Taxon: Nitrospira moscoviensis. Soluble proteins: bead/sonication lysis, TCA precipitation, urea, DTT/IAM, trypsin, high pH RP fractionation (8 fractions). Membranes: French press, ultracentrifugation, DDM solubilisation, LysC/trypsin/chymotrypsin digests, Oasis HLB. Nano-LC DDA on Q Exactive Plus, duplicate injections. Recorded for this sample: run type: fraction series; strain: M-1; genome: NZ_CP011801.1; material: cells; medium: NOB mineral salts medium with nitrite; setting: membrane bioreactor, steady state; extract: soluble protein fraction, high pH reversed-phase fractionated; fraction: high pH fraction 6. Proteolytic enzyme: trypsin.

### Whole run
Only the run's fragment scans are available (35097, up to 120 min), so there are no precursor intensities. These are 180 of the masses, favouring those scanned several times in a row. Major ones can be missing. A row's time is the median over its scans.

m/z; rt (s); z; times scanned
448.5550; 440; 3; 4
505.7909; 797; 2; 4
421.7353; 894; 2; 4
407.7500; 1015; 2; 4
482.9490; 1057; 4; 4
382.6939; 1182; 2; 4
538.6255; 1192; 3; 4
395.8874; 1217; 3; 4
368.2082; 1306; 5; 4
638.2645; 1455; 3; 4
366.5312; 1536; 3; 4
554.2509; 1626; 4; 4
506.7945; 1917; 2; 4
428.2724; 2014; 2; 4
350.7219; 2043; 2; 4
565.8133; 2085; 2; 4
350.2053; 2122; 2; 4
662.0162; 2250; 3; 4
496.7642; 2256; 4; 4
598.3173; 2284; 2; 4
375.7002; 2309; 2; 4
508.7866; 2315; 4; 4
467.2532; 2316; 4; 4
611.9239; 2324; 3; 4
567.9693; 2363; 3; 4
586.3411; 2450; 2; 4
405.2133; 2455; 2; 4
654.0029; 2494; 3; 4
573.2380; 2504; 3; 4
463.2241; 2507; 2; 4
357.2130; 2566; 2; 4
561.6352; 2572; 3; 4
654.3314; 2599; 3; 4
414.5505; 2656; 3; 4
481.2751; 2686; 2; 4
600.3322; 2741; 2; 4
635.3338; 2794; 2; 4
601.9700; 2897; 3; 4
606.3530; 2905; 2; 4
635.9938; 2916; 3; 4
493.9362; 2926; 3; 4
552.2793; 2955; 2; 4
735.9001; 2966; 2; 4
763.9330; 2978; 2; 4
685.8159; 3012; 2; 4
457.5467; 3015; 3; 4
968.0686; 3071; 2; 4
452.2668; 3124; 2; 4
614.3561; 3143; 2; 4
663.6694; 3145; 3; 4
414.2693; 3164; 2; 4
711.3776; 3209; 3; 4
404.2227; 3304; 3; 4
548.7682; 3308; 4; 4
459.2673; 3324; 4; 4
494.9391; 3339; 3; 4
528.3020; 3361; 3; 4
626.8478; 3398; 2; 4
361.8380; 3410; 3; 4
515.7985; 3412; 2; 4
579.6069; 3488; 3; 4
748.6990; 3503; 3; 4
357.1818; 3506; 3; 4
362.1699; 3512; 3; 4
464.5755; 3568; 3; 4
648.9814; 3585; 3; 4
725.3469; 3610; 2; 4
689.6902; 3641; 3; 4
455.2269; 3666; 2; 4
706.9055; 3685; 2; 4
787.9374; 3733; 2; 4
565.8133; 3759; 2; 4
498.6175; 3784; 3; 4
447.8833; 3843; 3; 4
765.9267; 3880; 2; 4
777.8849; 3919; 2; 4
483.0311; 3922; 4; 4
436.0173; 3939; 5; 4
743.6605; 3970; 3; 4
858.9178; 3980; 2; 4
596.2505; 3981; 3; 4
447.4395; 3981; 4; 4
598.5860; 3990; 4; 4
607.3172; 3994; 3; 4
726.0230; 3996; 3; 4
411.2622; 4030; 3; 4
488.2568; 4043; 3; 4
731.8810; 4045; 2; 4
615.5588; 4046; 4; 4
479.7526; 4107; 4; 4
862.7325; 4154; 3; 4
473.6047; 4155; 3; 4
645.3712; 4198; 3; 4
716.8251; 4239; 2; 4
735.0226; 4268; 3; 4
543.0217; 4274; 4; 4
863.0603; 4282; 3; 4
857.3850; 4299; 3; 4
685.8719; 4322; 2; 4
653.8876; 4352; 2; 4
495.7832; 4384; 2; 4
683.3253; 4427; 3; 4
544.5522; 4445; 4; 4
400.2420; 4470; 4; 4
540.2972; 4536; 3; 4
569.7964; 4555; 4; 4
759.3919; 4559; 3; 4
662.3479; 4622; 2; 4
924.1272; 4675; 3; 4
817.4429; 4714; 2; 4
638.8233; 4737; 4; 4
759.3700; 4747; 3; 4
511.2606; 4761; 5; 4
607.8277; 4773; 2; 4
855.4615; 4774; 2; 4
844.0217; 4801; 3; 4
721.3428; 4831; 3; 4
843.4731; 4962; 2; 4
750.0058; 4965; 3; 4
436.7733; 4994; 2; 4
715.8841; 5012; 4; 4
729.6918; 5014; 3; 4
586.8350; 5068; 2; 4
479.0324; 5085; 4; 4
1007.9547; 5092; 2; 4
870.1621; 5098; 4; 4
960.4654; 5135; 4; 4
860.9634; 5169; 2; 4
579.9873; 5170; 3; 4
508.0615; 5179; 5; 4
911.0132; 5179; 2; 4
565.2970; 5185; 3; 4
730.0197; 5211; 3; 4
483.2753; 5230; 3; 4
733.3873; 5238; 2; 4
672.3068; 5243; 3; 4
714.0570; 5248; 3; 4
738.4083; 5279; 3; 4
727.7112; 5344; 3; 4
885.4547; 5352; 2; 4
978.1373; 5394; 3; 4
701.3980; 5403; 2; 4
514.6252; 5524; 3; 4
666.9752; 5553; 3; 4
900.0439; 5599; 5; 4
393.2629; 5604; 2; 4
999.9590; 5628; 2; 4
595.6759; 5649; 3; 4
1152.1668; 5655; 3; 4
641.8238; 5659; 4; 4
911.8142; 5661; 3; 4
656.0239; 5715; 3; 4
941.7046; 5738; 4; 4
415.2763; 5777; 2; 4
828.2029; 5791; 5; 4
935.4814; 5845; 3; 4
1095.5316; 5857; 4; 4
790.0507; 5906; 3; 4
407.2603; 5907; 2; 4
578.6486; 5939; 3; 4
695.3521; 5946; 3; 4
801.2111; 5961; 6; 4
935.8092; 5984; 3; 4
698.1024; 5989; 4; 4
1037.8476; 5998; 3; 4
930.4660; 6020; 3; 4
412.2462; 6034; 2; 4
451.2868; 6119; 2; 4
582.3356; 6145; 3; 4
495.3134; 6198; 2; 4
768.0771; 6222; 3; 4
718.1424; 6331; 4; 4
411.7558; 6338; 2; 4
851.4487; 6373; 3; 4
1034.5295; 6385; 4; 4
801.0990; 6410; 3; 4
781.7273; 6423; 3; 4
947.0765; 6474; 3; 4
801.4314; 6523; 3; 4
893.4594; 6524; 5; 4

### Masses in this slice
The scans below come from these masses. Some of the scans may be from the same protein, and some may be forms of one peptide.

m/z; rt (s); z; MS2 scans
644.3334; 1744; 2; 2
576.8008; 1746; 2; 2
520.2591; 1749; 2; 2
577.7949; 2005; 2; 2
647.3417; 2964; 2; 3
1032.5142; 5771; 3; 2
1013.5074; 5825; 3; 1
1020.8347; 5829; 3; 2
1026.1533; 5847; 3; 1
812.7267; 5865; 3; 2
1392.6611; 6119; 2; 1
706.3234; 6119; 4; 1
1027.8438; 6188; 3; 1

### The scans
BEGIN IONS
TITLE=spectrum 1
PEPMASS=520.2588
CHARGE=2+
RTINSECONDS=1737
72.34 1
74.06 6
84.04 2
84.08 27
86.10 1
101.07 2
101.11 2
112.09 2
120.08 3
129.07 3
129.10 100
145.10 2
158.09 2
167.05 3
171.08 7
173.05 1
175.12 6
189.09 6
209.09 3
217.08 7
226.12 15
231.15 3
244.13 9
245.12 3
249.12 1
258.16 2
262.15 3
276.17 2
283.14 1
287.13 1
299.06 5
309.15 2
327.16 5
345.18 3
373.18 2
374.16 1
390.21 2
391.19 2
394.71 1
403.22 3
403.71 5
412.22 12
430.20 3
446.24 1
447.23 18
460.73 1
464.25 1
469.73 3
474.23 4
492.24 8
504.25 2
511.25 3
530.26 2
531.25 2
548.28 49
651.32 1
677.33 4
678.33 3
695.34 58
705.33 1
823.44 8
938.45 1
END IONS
Proposed peptide: TDKFTGQSR
Certainty: secure
Peak annotations: 695.34 y6, 548.28 y5, 84.08 imm. K-17, 447.23 y4, 412.22 y7^2+, 244.13 DK internal, 492.24 b4, 823.44 y7, 217.08 b2, 175.12 y1, 189.09 a2, 74.06 a1, 403.71 y7-17^2+, 327.16 b3-18, 677.33 y6-18, 474.23 b4-18, 262.15 y2, 403.22 y7-18^2+, 120.08 imm. F, 245.12 y2-17, 345.18 b3, 430.20 y4-17, 469.73 y8^2+, 511.25 p-18^2+, 530.26 y5-18, 531.25 y5-17, 101.07 imm. Q, 276.17 KF internal, 373.18 y3-17, 158.09 y1-17, 101.11 imm. K, 84.04 imm. Q-17, 390.21 y3, 391.19 DKF internal, 112.09 imm. R-17, 464.25 a4, 460.73 y8-18^2+, 249.12 FT internal, 374.16 TGQS internal, 287.13 TGQ internal

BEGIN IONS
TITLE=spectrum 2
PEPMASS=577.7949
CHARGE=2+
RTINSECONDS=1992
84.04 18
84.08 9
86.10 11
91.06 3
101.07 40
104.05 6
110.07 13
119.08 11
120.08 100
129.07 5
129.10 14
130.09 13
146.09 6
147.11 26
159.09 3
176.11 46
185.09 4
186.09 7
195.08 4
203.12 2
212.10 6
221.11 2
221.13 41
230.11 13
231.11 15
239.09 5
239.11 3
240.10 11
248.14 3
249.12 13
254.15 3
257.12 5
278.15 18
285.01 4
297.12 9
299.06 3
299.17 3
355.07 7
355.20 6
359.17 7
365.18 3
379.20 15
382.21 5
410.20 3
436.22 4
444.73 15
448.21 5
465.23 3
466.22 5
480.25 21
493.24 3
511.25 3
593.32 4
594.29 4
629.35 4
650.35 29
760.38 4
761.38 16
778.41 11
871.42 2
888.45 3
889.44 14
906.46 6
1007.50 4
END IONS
Proposed peptide: FTQQGLTTMK
Certainty: secure
Peak annotations: 120.08 imm. F, 221.13 a2, 101.07 imm. Q, 650.35 y6, 147.11 y1, 480.25 y4, 84.04 imm. Q-17, 278.15 y2, 761.38 y7-17, 444.73 y8-18^2+, 231.11 b2-18, 379.20 y3, 129.10 y1-18, 889.44 y8-17, 130.09 y1-17, 230.11 TQ internal, 249.12 b2, 778.41 y7, 86.10 imm. L/I, 84.08 imm. K-17, 359.17 b3-18, 906.46 y8, 212.10 TQ-18 internal, 104.05 imm. M, 257.12 QQ internal, 888.45 y8-18, 299.17 QGL internal

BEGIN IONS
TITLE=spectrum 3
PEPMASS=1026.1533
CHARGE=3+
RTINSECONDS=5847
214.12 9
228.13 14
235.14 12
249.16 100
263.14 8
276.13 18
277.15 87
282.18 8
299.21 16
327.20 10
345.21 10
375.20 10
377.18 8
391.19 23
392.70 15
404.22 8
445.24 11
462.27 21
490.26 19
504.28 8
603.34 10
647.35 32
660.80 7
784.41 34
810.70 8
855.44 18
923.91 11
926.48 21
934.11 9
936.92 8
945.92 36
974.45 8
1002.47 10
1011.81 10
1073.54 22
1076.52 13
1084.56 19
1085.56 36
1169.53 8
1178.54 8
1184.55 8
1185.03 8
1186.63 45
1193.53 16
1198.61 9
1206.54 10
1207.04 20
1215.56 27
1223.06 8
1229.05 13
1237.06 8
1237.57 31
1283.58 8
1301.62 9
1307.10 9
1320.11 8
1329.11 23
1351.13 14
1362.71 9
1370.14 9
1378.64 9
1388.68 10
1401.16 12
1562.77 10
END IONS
Proposed peptide: IYVGGLPYSTTEQQLSDLFAAHGSVASAR + a calcium ion in place of two protons (+37.947 Da) (site open)
Certainty: uncertain
Peak annotations: 249.16 a2, 277.15 b2, 1186.63 y12, 784.41 y8, 647.35 y7, 1237.57 y23^2+, 1215.56 b22^2+, 1073.54 y11, 462.27 a5, 926.48 y10, 1207.04 b22-17^2+, 490.26 b5, 855.44 y9, 392.70 y8^2+, 1351.13 y26^2+, 228.13 GGL internal, 1229.05 y23-17^2+, 235.14 YV-28 internal, 327.20 VGGL internal, 1388.68 y14, 603.34 b6, 214.12 VGG internal, 934.11 y27^3+, 377.18 YVGG internal, 263.14 YV internal, 404.22 y4

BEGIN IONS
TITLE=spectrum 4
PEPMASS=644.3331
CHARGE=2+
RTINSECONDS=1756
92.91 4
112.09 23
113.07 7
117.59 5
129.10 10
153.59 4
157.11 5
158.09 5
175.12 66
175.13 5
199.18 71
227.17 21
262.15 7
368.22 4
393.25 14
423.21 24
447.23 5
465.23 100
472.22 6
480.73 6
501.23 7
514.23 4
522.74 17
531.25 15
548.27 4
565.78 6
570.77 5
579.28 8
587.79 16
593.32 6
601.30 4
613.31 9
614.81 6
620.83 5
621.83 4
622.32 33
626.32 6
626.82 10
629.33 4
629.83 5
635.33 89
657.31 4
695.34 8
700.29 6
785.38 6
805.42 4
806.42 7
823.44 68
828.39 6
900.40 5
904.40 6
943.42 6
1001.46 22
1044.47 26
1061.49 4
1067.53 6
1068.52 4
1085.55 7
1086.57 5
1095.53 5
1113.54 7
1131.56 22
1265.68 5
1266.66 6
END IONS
Against scan 1, the neutral mass is about 248.15 Da heavier. Shared peaks include that scan's y1, y2, y4, y6 and y7. Shifted by that mass: scan 1's b2 to 465.23 (b4 here), b3 to 593.32 (b5 here).
Proposed peptide: IITDKFTGQSR with a sodium ion in place of a proton (+21.982 Da); the site is not settled
Certainty: probable
Peak annotations: 465.23 b4, 635.33 p-18^2+, 199.18 a2, 823.44 y7, 175.12 y1, 1044.47 y9-17, 112.09 imm. R-17, 227.17 b2, 522.74 y9-17^2+, 587.79 y10^2+, 531.25 y9^2+, 695.34 y6, 579.28 y10-17^2+, 1113.54 b10, 806.42 y7-17, 1085.55 a10, 262.15 y2, 480.73 y8^2+, 593.32 b5, 943.42 y8-17, 472.22 y8-17^2+, 158.09 y1-17, 447.23 y4, 157.11 y1-18, 1095.53 b10-18, 805.42 y7-18, 548.27 b10-18^2+, 1061.49 y9

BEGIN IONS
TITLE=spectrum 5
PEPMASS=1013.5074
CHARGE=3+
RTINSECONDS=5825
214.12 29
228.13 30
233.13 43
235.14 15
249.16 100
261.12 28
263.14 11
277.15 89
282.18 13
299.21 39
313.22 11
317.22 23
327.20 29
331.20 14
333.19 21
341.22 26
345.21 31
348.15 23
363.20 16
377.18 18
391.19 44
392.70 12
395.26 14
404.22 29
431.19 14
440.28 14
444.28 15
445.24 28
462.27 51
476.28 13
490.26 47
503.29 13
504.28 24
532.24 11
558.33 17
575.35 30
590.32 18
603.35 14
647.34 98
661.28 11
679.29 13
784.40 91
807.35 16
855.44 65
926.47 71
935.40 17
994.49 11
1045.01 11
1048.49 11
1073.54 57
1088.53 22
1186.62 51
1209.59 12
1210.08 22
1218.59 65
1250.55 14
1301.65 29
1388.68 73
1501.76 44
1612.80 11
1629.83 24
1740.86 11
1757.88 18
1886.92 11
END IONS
Proposed peptide: IYVGGLPYSTTEQQLSDLFAAHGSVASAR
Certainty: secure
Peak annotations: 249.16 a2, 647.34 y7, 784.40 y8, 277.15 b2, 1388.68 y14, 926.47 y10, 855.44 y9, 1218.59 y23^2+, 1073.54 y11, 462.27 a5, 1186.62 y12, 490.26 b5, 1501.76 y15, 233.13 PY-28 internal, 575.35 a6, 228.13 GGL internal, 214.12 VGG internal, 327.20 VGGL internal, 404.22 y4, 1301.65 y13, 261.12 PY internal, 1629.83 y16, 348.15 PYS internal, 1210.08 y23-17^2+, 1088.53 y21^2+, 333.19 y3, 590.32 y6, 1757.88 y17, 377.18 YVGG internal, 235.14 YV-28 internal, 603.35 b6, 679.29 PYSTTE internal, 503.29 y5, 392.70 y8^2+, 1209.59 y23-18^2+, 1612.80 y16-17, 1886.92 y18, 1045.01 y20^2+, 994.49 y19^2+, 263.14 YV internal, 1740.86 y17-17

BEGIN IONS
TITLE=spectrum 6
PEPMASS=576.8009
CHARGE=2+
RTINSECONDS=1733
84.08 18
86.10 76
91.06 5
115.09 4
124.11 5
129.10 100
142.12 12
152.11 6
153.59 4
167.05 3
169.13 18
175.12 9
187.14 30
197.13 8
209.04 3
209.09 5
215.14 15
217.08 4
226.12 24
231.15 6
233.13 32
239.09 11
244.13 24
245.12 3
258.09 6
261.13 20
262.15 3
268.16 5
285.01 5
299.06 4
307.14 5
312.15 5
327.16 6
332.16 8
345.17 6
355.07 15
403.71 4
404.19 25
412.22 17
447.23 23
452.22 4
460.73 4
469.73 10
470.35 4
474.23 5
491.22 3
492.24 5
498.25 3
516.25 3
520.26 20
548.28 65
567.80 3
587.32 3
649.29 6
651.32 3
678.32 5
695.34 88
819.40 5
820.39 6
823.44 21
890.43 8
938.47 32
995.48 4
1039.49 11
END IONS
Relative to scan 1, this peptide measures about 113.08 Da heavier. Shared peaks include scan 1's y1, y2, y4, y5, y6, y7, y7^2+ and y8^2+.
Proposed peptide: ITDKFTGQSR
Certainty: secure
Peak annotations: 695.34 y6, 86.10 imm. L/I, 548.28 y5, 938.47 y8, 187.14 a2, 244.13 DK internal, 447.23 y4, 823.44 y7, 520.26 y9^2+, 84.08 imm. K-17, 412.22 y7^2+, 215.14 b2, 469.73 y8^2+, 175.12 y1, 197.13 b2-18, 312.15 b3-18, 492.24 TDKF internal, 678.32 y6-17, 217.08 TD internal, 403.71 y7-17^2+, 460.73 y8-18^2+, 245.12 y2-17, 587.32 b5-18, 567.80 p-18^2+, 262.15 y2

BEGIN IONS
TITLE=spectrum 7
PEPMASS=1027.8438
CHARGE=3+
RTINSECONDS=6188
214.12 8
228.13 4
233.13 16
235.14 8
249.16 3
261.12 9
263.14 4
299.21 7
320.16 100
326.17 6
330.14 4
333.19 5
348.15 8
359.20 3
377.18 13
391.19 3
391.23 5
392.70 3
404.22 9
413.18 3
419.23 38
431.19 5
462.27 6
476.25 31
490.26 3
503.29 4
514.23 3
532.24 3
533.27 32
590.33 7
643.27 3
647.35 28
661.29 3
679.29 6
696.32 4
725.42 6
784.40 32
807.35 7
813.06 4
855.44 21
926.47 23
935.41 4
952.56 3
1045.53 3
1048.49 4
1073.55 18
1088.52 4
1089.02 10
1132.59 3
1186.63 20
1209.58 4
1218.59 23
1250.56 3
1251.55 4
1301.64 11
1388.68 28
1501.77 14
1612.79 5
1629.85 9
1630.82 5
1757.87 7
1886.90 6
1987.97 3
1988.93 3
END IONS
Relative to scan 5, this peptide measures about 43.01 Da heavier. The peaks in common include that scan's y12, y13, y14, y15, y17, y18, y21^2+ and y23^2+. Shifted by that mass: scan 5's b2 to 320.16, b5 to 533.27.
Proposed peptide: (carb)-IYVGGLPYSTTEQQLSDLFAAHGSVASAR
Certainty: probable
Peak annotations: 320.16 b2, 419.23 b3, 533.27 b5, 784.40 y8, 476.25 b4, 1388.68 y14, 647.35 y7, 926.47 y10, 1218.59 y23^2+, 855.44 y9, 1186.63 y12, 1073.55 y11, 233.13 PY-28 internal, 1501.77 y15, 377.18 YVGG internal, 1301.64 y13, 1089.02 y21^2+ iso1, 261.12 PY internal, 404.22 y4, 214.12 VGG internal, 348.15 PYS internal, 235.14 YV-28 internal, 1757.87 y17, 590.33 y6, 1886.90 y18, 679.29 PYSTTE internal, 333.19 y3, 391.23 a3, 1612.79 y16-17, 1209.58 b22-17^2+, 263.14 YV internal, 330.14 PYS-18 internal, 1088.52 y21^2+, 503.29 y5, 228.13 GGL internal, 1987.97 y19, 392.70 y8^2+

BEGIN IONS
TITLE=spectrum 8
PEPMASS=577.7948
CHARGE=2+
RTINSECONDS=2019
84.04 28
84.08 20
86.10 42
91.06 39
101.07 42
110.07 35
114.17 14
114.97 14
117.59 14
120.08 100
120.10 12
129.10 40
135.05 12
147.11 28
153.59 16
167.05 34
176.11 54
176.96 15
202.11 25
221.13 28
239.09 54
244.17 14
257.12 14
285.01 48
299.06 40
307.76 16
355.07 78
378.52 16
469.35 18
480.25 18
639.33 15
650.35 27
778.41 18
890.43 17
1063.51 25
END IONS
The same precursor as scan 2 and at about the same time. Shared peaks include scan 2's y1, y4, y6 and y7.
Proposed peptide: FTQQGLTTMK
Certainty: probable
Peak annotations: 120.08 imm. F, 86.10 imm. L/I, 101.07 imm. Q, 129.10 y1-18, 147.11 y1, 221.13 a2, 84.04 imm. Q-17, 650.35 y6, 84.08 imm. K-17, 778.41 y7, 480.25 y4

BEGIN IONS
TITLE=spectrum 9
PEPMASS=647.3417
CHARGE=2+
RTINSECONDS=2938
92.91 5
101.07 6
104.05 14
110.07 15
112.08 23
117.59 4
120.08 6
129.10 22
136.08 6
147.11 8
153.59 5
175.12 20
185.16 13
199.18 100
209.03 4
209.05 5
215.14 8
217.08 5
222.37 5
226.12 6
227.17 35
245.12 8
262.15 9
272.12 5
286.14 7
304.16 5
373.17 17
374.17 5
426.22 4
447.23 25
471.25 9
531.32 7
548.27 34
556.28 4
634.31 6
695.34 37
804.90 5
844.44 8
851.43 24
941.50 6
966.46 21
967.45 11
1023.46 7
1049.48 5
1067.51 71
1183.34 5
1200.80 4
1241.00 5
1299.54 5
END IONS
Compared with scan 4, this peptide measures about 6.02 Da heavier. The peaks in common include that scan's b2, y1, y2, y4 and y6. Shifted by that mass: that scan's y9 to 1067.51.
Proposed peptide: IITDK(fo)FTGQSR
Certainty: probable
Peak annotations: 199.18 a2, 1067.51 y9, 695.34 y6, 227.17 b2, 548.27 y5, 447.23 y4, 851.43 y7, 966.46 y8, 175.12 y1, 373.17 TDK(fo) internal, 262.15 y2, 245.12 y2-17, 215.14 IT internal, 101.07 imm. Q, 120.08 imm. F, 374.17 TGQS internal, 272.12 DK(fo) internal, 304.16 K(fo)F internal, 217.08 TD internal, 426.22 y7^2+

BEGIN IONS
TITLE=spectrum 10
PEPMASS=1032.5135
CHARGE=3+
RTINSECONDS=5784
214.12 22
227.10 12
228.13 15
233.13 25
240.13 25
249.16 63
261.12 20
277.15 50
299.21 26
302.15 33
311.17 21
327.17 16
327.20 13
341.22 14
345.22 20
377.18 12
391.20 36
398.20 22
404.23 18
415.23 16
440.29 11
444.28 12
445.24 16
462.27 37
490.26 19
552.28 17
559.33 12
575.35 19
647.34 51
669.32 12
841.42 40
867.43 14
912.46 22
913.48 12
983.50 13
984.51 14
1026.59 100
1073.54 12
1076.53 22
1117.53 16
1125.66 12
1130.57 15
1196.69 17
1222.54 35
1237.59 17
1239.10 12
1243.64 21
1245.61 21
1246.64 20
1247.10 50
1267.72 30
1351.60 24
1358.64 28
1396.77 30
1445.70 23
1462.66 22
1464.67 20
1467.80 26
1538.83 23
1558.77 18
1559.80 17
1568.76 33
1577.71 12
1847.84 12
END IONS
Proposed peptide: IYVGGLPYSTTEQQLSDLFAAH(cam)GSVASAR
Certainty: uncertain
Peak annotations: 249.16 a2, 647.34 y7, 277.15 b2, 1247.10 y23^2+, 841.42 y8, 462.27 a5, 1445.70 y14, 214.12 VGG internal, 912.46 y9, 1243.64 y12, 490.26 b5, 404.23 y4, 1558.77 y15, 415.23 b4-18, 1130.57 y11, 228.13 GGL internal, 984.51 y10 iso1, 983.50 y10, 327.20 VGGL internal, 1073.54 y20^2+, 377.18 YVGG internal

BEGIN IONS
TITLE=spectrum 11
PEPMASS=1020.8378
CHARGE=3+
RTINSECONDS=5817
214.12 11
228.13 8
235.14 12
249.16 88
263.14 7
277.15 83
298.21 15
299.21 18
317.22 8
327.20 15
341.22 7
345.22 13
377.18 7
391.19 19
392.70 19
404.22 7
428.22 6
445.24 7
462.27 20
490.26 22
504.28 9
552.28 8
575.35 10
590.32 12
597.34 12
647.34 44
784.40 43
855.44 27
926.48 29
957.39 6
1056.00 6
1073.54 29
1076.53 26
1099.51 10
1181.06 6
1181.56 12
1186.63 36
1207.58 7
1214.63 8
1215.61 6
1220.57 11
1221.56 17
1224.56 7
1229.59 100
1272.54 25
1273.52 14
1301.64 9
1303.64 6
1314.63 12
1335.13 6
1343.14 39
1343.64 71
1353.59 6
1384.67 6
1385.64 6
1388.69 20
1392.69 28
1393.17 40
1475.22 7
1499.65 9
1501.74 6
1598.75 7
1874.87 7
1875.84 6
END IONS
Relative to scan 5, this peptide measures about 21.99 Da heavier. The peaks in common include that scan's y8, y8^2+, y9, y10, y11, y12, y13 and y14. Moved by the same mass, divided by the ion's charge: that scan's y20^2+ to 1056.00, y21^2+ to 1099.51, y23^2+ to 1229.59.
Proposed peptide: IYVGGLPYSTTEQQLSDLFAAHGSVASAR with a sodium ion in place of a proton (+21.982 Da) (unlocalised)
Certainty: probable
Peak annotations: 1229.59 y23^2+, 249.16 a2, 277.15 b2, 1343.64 y26^2+ iso1, 647.34 y7, 784.40 y8, 1343.14 y26^2+, 1186.63 y12, 926.48 y10, 1073.54 y11, 855.44 y9, 490.26 b5, 462.27 a5, 1388.69 y14, 392.70 y8^2+, 327.20 VGGL internal, 1181.56 y22^2+ iso1, 590.32 y6, 235.14 YV-28 internal, 1314.63 y25^2+, 214.12 VGG internal, 1220.57 y23-18^2+, 1099.51 y21^2+, 1301.64 y13, 228.13 GGL internal, 377.18 YVGG internal, 404.22 y4, 263.14 YV internal, 1874.87 b17, 1207.58 b22^2+, 1181.06 y22^2+, 428.22 y9^2+, 1056.00 y20^2+

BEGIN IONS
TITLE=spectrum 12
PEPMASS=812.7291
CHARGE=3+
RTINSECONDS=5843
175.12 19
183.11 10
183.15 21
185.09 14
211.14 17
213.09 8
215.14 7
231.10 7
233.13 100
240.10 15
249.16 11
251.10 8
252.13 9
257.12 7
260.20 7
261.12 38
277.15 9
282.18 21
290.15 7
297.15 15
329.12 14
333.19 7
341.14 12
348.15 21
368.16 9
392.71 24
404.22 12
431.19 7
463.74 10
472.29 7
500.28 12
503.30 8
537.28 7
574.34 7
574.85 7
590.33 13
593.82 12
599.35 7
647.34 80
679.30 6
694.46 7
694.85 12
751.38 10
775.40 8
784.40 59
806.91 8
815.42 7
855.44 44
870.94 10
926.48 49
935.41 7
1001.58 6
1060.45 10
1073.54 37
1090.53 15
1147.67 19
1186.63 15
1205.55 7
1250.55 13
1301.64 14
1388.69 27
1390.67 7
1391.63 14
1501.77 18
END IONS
Compared with scan 5, this peptide measures about 602.33 Da lighter. Recurring here: that scan's y8^2+, y9, y10, y11, y12, y13, y14 and y15.
Proposed peptide: PYSTTEQQLSDLFAAHGSVASAR
Certainty: secure
Peak annotations: 233.13 a2, 647.34 y7, 784.40 y8, 926.48 y10, 855.44 y9, 261.12 b2, 1073.54 y11, 1388.69 y14, 392.71 y8^2+, 348.15 b3, 175.12 y1, 1501.77 y15, 1186.63 y12, 1301.64 y13, 1250.55 b11, 590.33 y6, 404.22 y4, 593.82 y12^2+, 694.85 y14^2+, 751.38 y15^2+, 463.74 y10^2+, 870.94 y17-17^2+, 251.10 YS internal, 213.09 TE-18 internal, 503.30 y5, 806.91 y16-17^2+, 333.19 y3, 537.28 y11^2+, 935.41 b8, 815.42 y16^2+, 257.12 QQ internal, 290.15 FAA internal, 231.10 TE internal, 431.19 b4-18, 679.30 b6

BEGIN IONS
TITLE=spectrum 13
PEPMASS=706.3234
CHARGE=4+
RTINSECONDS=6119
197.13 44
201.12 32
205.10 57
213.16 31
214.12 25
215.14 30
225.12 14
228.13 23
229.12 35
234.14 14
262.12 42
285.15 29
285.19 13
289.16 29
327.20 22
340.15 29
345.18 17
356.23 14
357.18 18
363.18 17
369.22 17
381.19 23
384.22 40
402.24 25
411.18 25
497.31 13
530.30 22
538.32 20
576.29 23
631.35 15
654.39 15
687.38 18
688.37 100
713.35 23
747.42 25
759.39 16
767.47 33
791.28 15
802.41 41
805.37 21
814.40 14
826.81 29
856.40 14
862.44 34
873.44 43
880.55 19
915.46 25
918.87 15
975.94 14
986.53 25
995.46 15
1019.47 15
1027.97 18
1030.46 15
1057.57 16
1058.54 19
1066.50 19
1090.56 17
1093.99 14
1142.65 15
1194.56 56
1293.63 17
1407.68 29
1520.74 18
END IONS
Proposed peptide: GFGFVEMSSDSEAQAAIAALNGTQLGGR + a calcium ion in place of two protons (+37.947 Da) (site open)
Certainty: uncertain
Peak annotations: 688.37 y7, 205.10 b2, 262.12 b3, 802.41 y8, 384.22 QAAI internal, 289.16 y3, 285.15 LNG internal, 986.53 y10, 402.24 y4, 228.13 LGG internal, 530.30 y5, 327.20 AAIA internal, 1027.97 y21^2+, 1057.57 y11, 631.35 y6, 975.94 y20-17^2+

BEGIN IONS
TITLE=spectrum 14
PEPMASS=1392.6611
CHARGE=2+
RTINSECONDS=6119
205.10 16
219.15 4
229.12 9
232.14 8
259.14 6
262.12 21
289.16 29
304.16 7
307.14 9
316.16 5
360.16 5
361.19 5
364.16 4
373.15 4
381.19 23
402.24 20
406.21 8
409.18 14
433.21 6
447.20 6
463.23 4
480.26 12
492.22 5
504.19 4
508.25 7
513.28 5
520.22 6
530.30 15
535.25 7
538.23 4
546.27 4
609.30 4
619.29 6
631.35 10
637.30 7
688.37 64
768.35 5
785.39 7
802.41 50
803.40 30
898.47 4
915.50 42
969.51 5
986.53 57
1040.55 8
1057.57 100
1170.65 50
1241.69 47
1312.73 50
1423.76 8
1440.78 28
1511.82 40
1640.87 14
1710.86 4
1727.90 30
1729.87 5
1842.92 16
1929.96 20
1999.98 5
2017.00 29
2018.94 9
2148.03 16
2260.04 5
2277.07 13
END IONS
Proposed peptide: GFGFVEMSSDSEAQAAIAALNGTQLGGR
Certainty: secure
Peak annotations: 1057.57 y11, 688.37 y7, 986.53 y10, 1170.65 y12, 1312.73 y14, 802.41 y8, 1241.69 y13, 915.50 y9, 1511.82 y16, 1727.90 y18, 2017.00 y21, 289.16 y3, 1440.78 y15, 381.19 a4, 262.12 b3, 1929.96 y20, 402.24 y4, 2148.03 y22, 205.10 b2, 1842.92 y19, 530.30 y5, 409.18 b4, 1640.87 y17, 2277.07 y23, 480.26 a5, 631.35 y6, 229.12 VE internal, 1423.76 y15-17, 1040.55 y11-17, 232.14 y2, 304.16 GFV internal, 637.30 b6, 785.39 y8-17, 508.25 b5, 433.21 GFVE internal, 619.29 b6-18, 513.28 y5-17, 969.51 y10-17, 2260.04 y23-17, 360.16 VEM internal, 609.30 a6, 1710.86 y18-17, 898.47 y9-17

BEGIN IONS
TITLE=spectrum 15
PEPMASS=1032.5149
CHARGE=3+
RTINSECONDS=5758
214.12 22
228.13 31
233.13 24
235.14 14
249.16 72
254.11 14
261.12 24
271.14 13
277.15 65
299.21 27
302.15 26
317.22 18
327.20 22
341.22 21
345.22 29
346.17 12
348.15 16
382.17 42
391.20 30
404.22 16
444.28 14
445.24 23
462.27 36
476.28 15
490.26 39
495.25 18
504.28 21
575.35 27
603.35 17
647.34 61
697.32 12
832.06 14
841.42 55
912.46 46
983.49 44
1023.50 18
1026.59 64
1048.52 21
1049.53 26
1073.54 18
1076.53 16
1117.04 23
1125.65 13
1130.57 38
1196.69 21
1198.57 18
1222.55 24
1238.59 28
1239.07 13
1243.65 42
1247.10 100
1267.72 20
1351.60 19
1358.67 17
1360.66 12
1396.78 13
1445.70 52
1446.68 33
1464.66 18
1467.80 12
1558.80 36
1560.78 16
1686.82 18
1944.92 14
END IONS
Against scan 5, the neutral mass is about 57.02 Da heavier. Shared peaks include scan 5's b2, b5, b6, y4 and y7. Shifted by that mass: that scan's y8 to 841.42, y9 to 912.46, y10 to 983.49, y11 to 1130.57, y12 to 1243.65.
Proposed peptide: IYVGGLPYSTTEQQLSDLFAAH(cam)GSVASAR
Certainty: favoured
Peak annotations: 1247.10 y23^2+, 249.16 a2, 277.15 b2, 647.34 y7, 841.42 y8, 1445.70 y14, 912.46 y9, 983.49 y10, 1243.65 y12, 490.26 b5, 1130.57 y11, 462.27 a5, 1558.80 y15, 228.13 GGL internal, 1238.59 y23-17^2+, 575.35 a6, 233.13 PY-28 internal, 261.12 PY internal, 1117.04 y21^2+, 327.20 VGGL internal, 214.12 VGG internal, 1198.57 y22^2+, 1073.54 y20^2+, 1686.82 y16, 1358.67 y13, 603.35 b6, 404.22 y4, 348.15 PYS internal, 1360.66 y26^2+

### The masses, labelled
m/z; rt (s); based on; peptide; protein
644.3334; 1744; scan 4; IITDKFTGQSR, carrying a sodium ion in place of a proton (+21.982 Da) at an undetermined site; rbpA
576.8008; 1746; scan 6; ITDKFTGQSR; rbpA
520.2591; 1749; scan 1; TDKFTGQSR; rbpA
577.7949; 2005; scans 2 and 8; FTQQGLTTMK; GYD family protein (A0A0K2G7B1)
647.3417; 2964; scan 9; IITDK(fo)FTGQSR; rbpA
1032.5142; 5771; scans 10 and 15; IYVGGLPYSTTEQQLSDLFAAH(cam)GSVASAR (uncertain); rbpA, if the peptide is right
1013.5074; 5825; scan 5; IYVGGLPYSTTEQQLSDLFAAHGSVASAR; rbpA
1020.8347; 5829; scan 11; IYVGGLPYSTTEQQLSDLFAAHGSVASAR with a sodium ion in place of a proton (+21.982 Da) (unlocalised); rbpA
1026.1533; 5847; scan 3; IYVGGLPYSTTEQQLSDLFAAHGSVASAR, carrying a calcium ion in place of two protons (+37.947 Da) at an undetermined site (only a guess); rbpA, if the peptide is right
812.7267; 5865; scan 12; PYSTTEQQLSDLFAAHGSVASAR; rbpA
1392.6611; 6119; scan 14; GFGFVEMSSDSEAQAAIAALNGTQLGGR; rbpA
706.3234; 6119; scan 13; GFGFVEMSSDSEAQAAIAALNGTQLGGR + a calcium ion in place of two protons (+37.947 Da) (site open) (only a guess); rbpA, if the peptide is right
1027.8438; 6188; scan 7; (carb)-IYVGGLPYSTTEQQLSDLFAAHGSVASAR; rbpA

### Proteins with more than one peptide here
- Scans 1, 4, 5, 6, 7, 9, 11, 12 and 14: 6 peptides of Putative RNA-binding protein RbpA (rbpA, A0A0K2GGK5). These scans cover residues 5-72 of its 99 residues. Scans 3, 10, 13 and 15 may belong here too.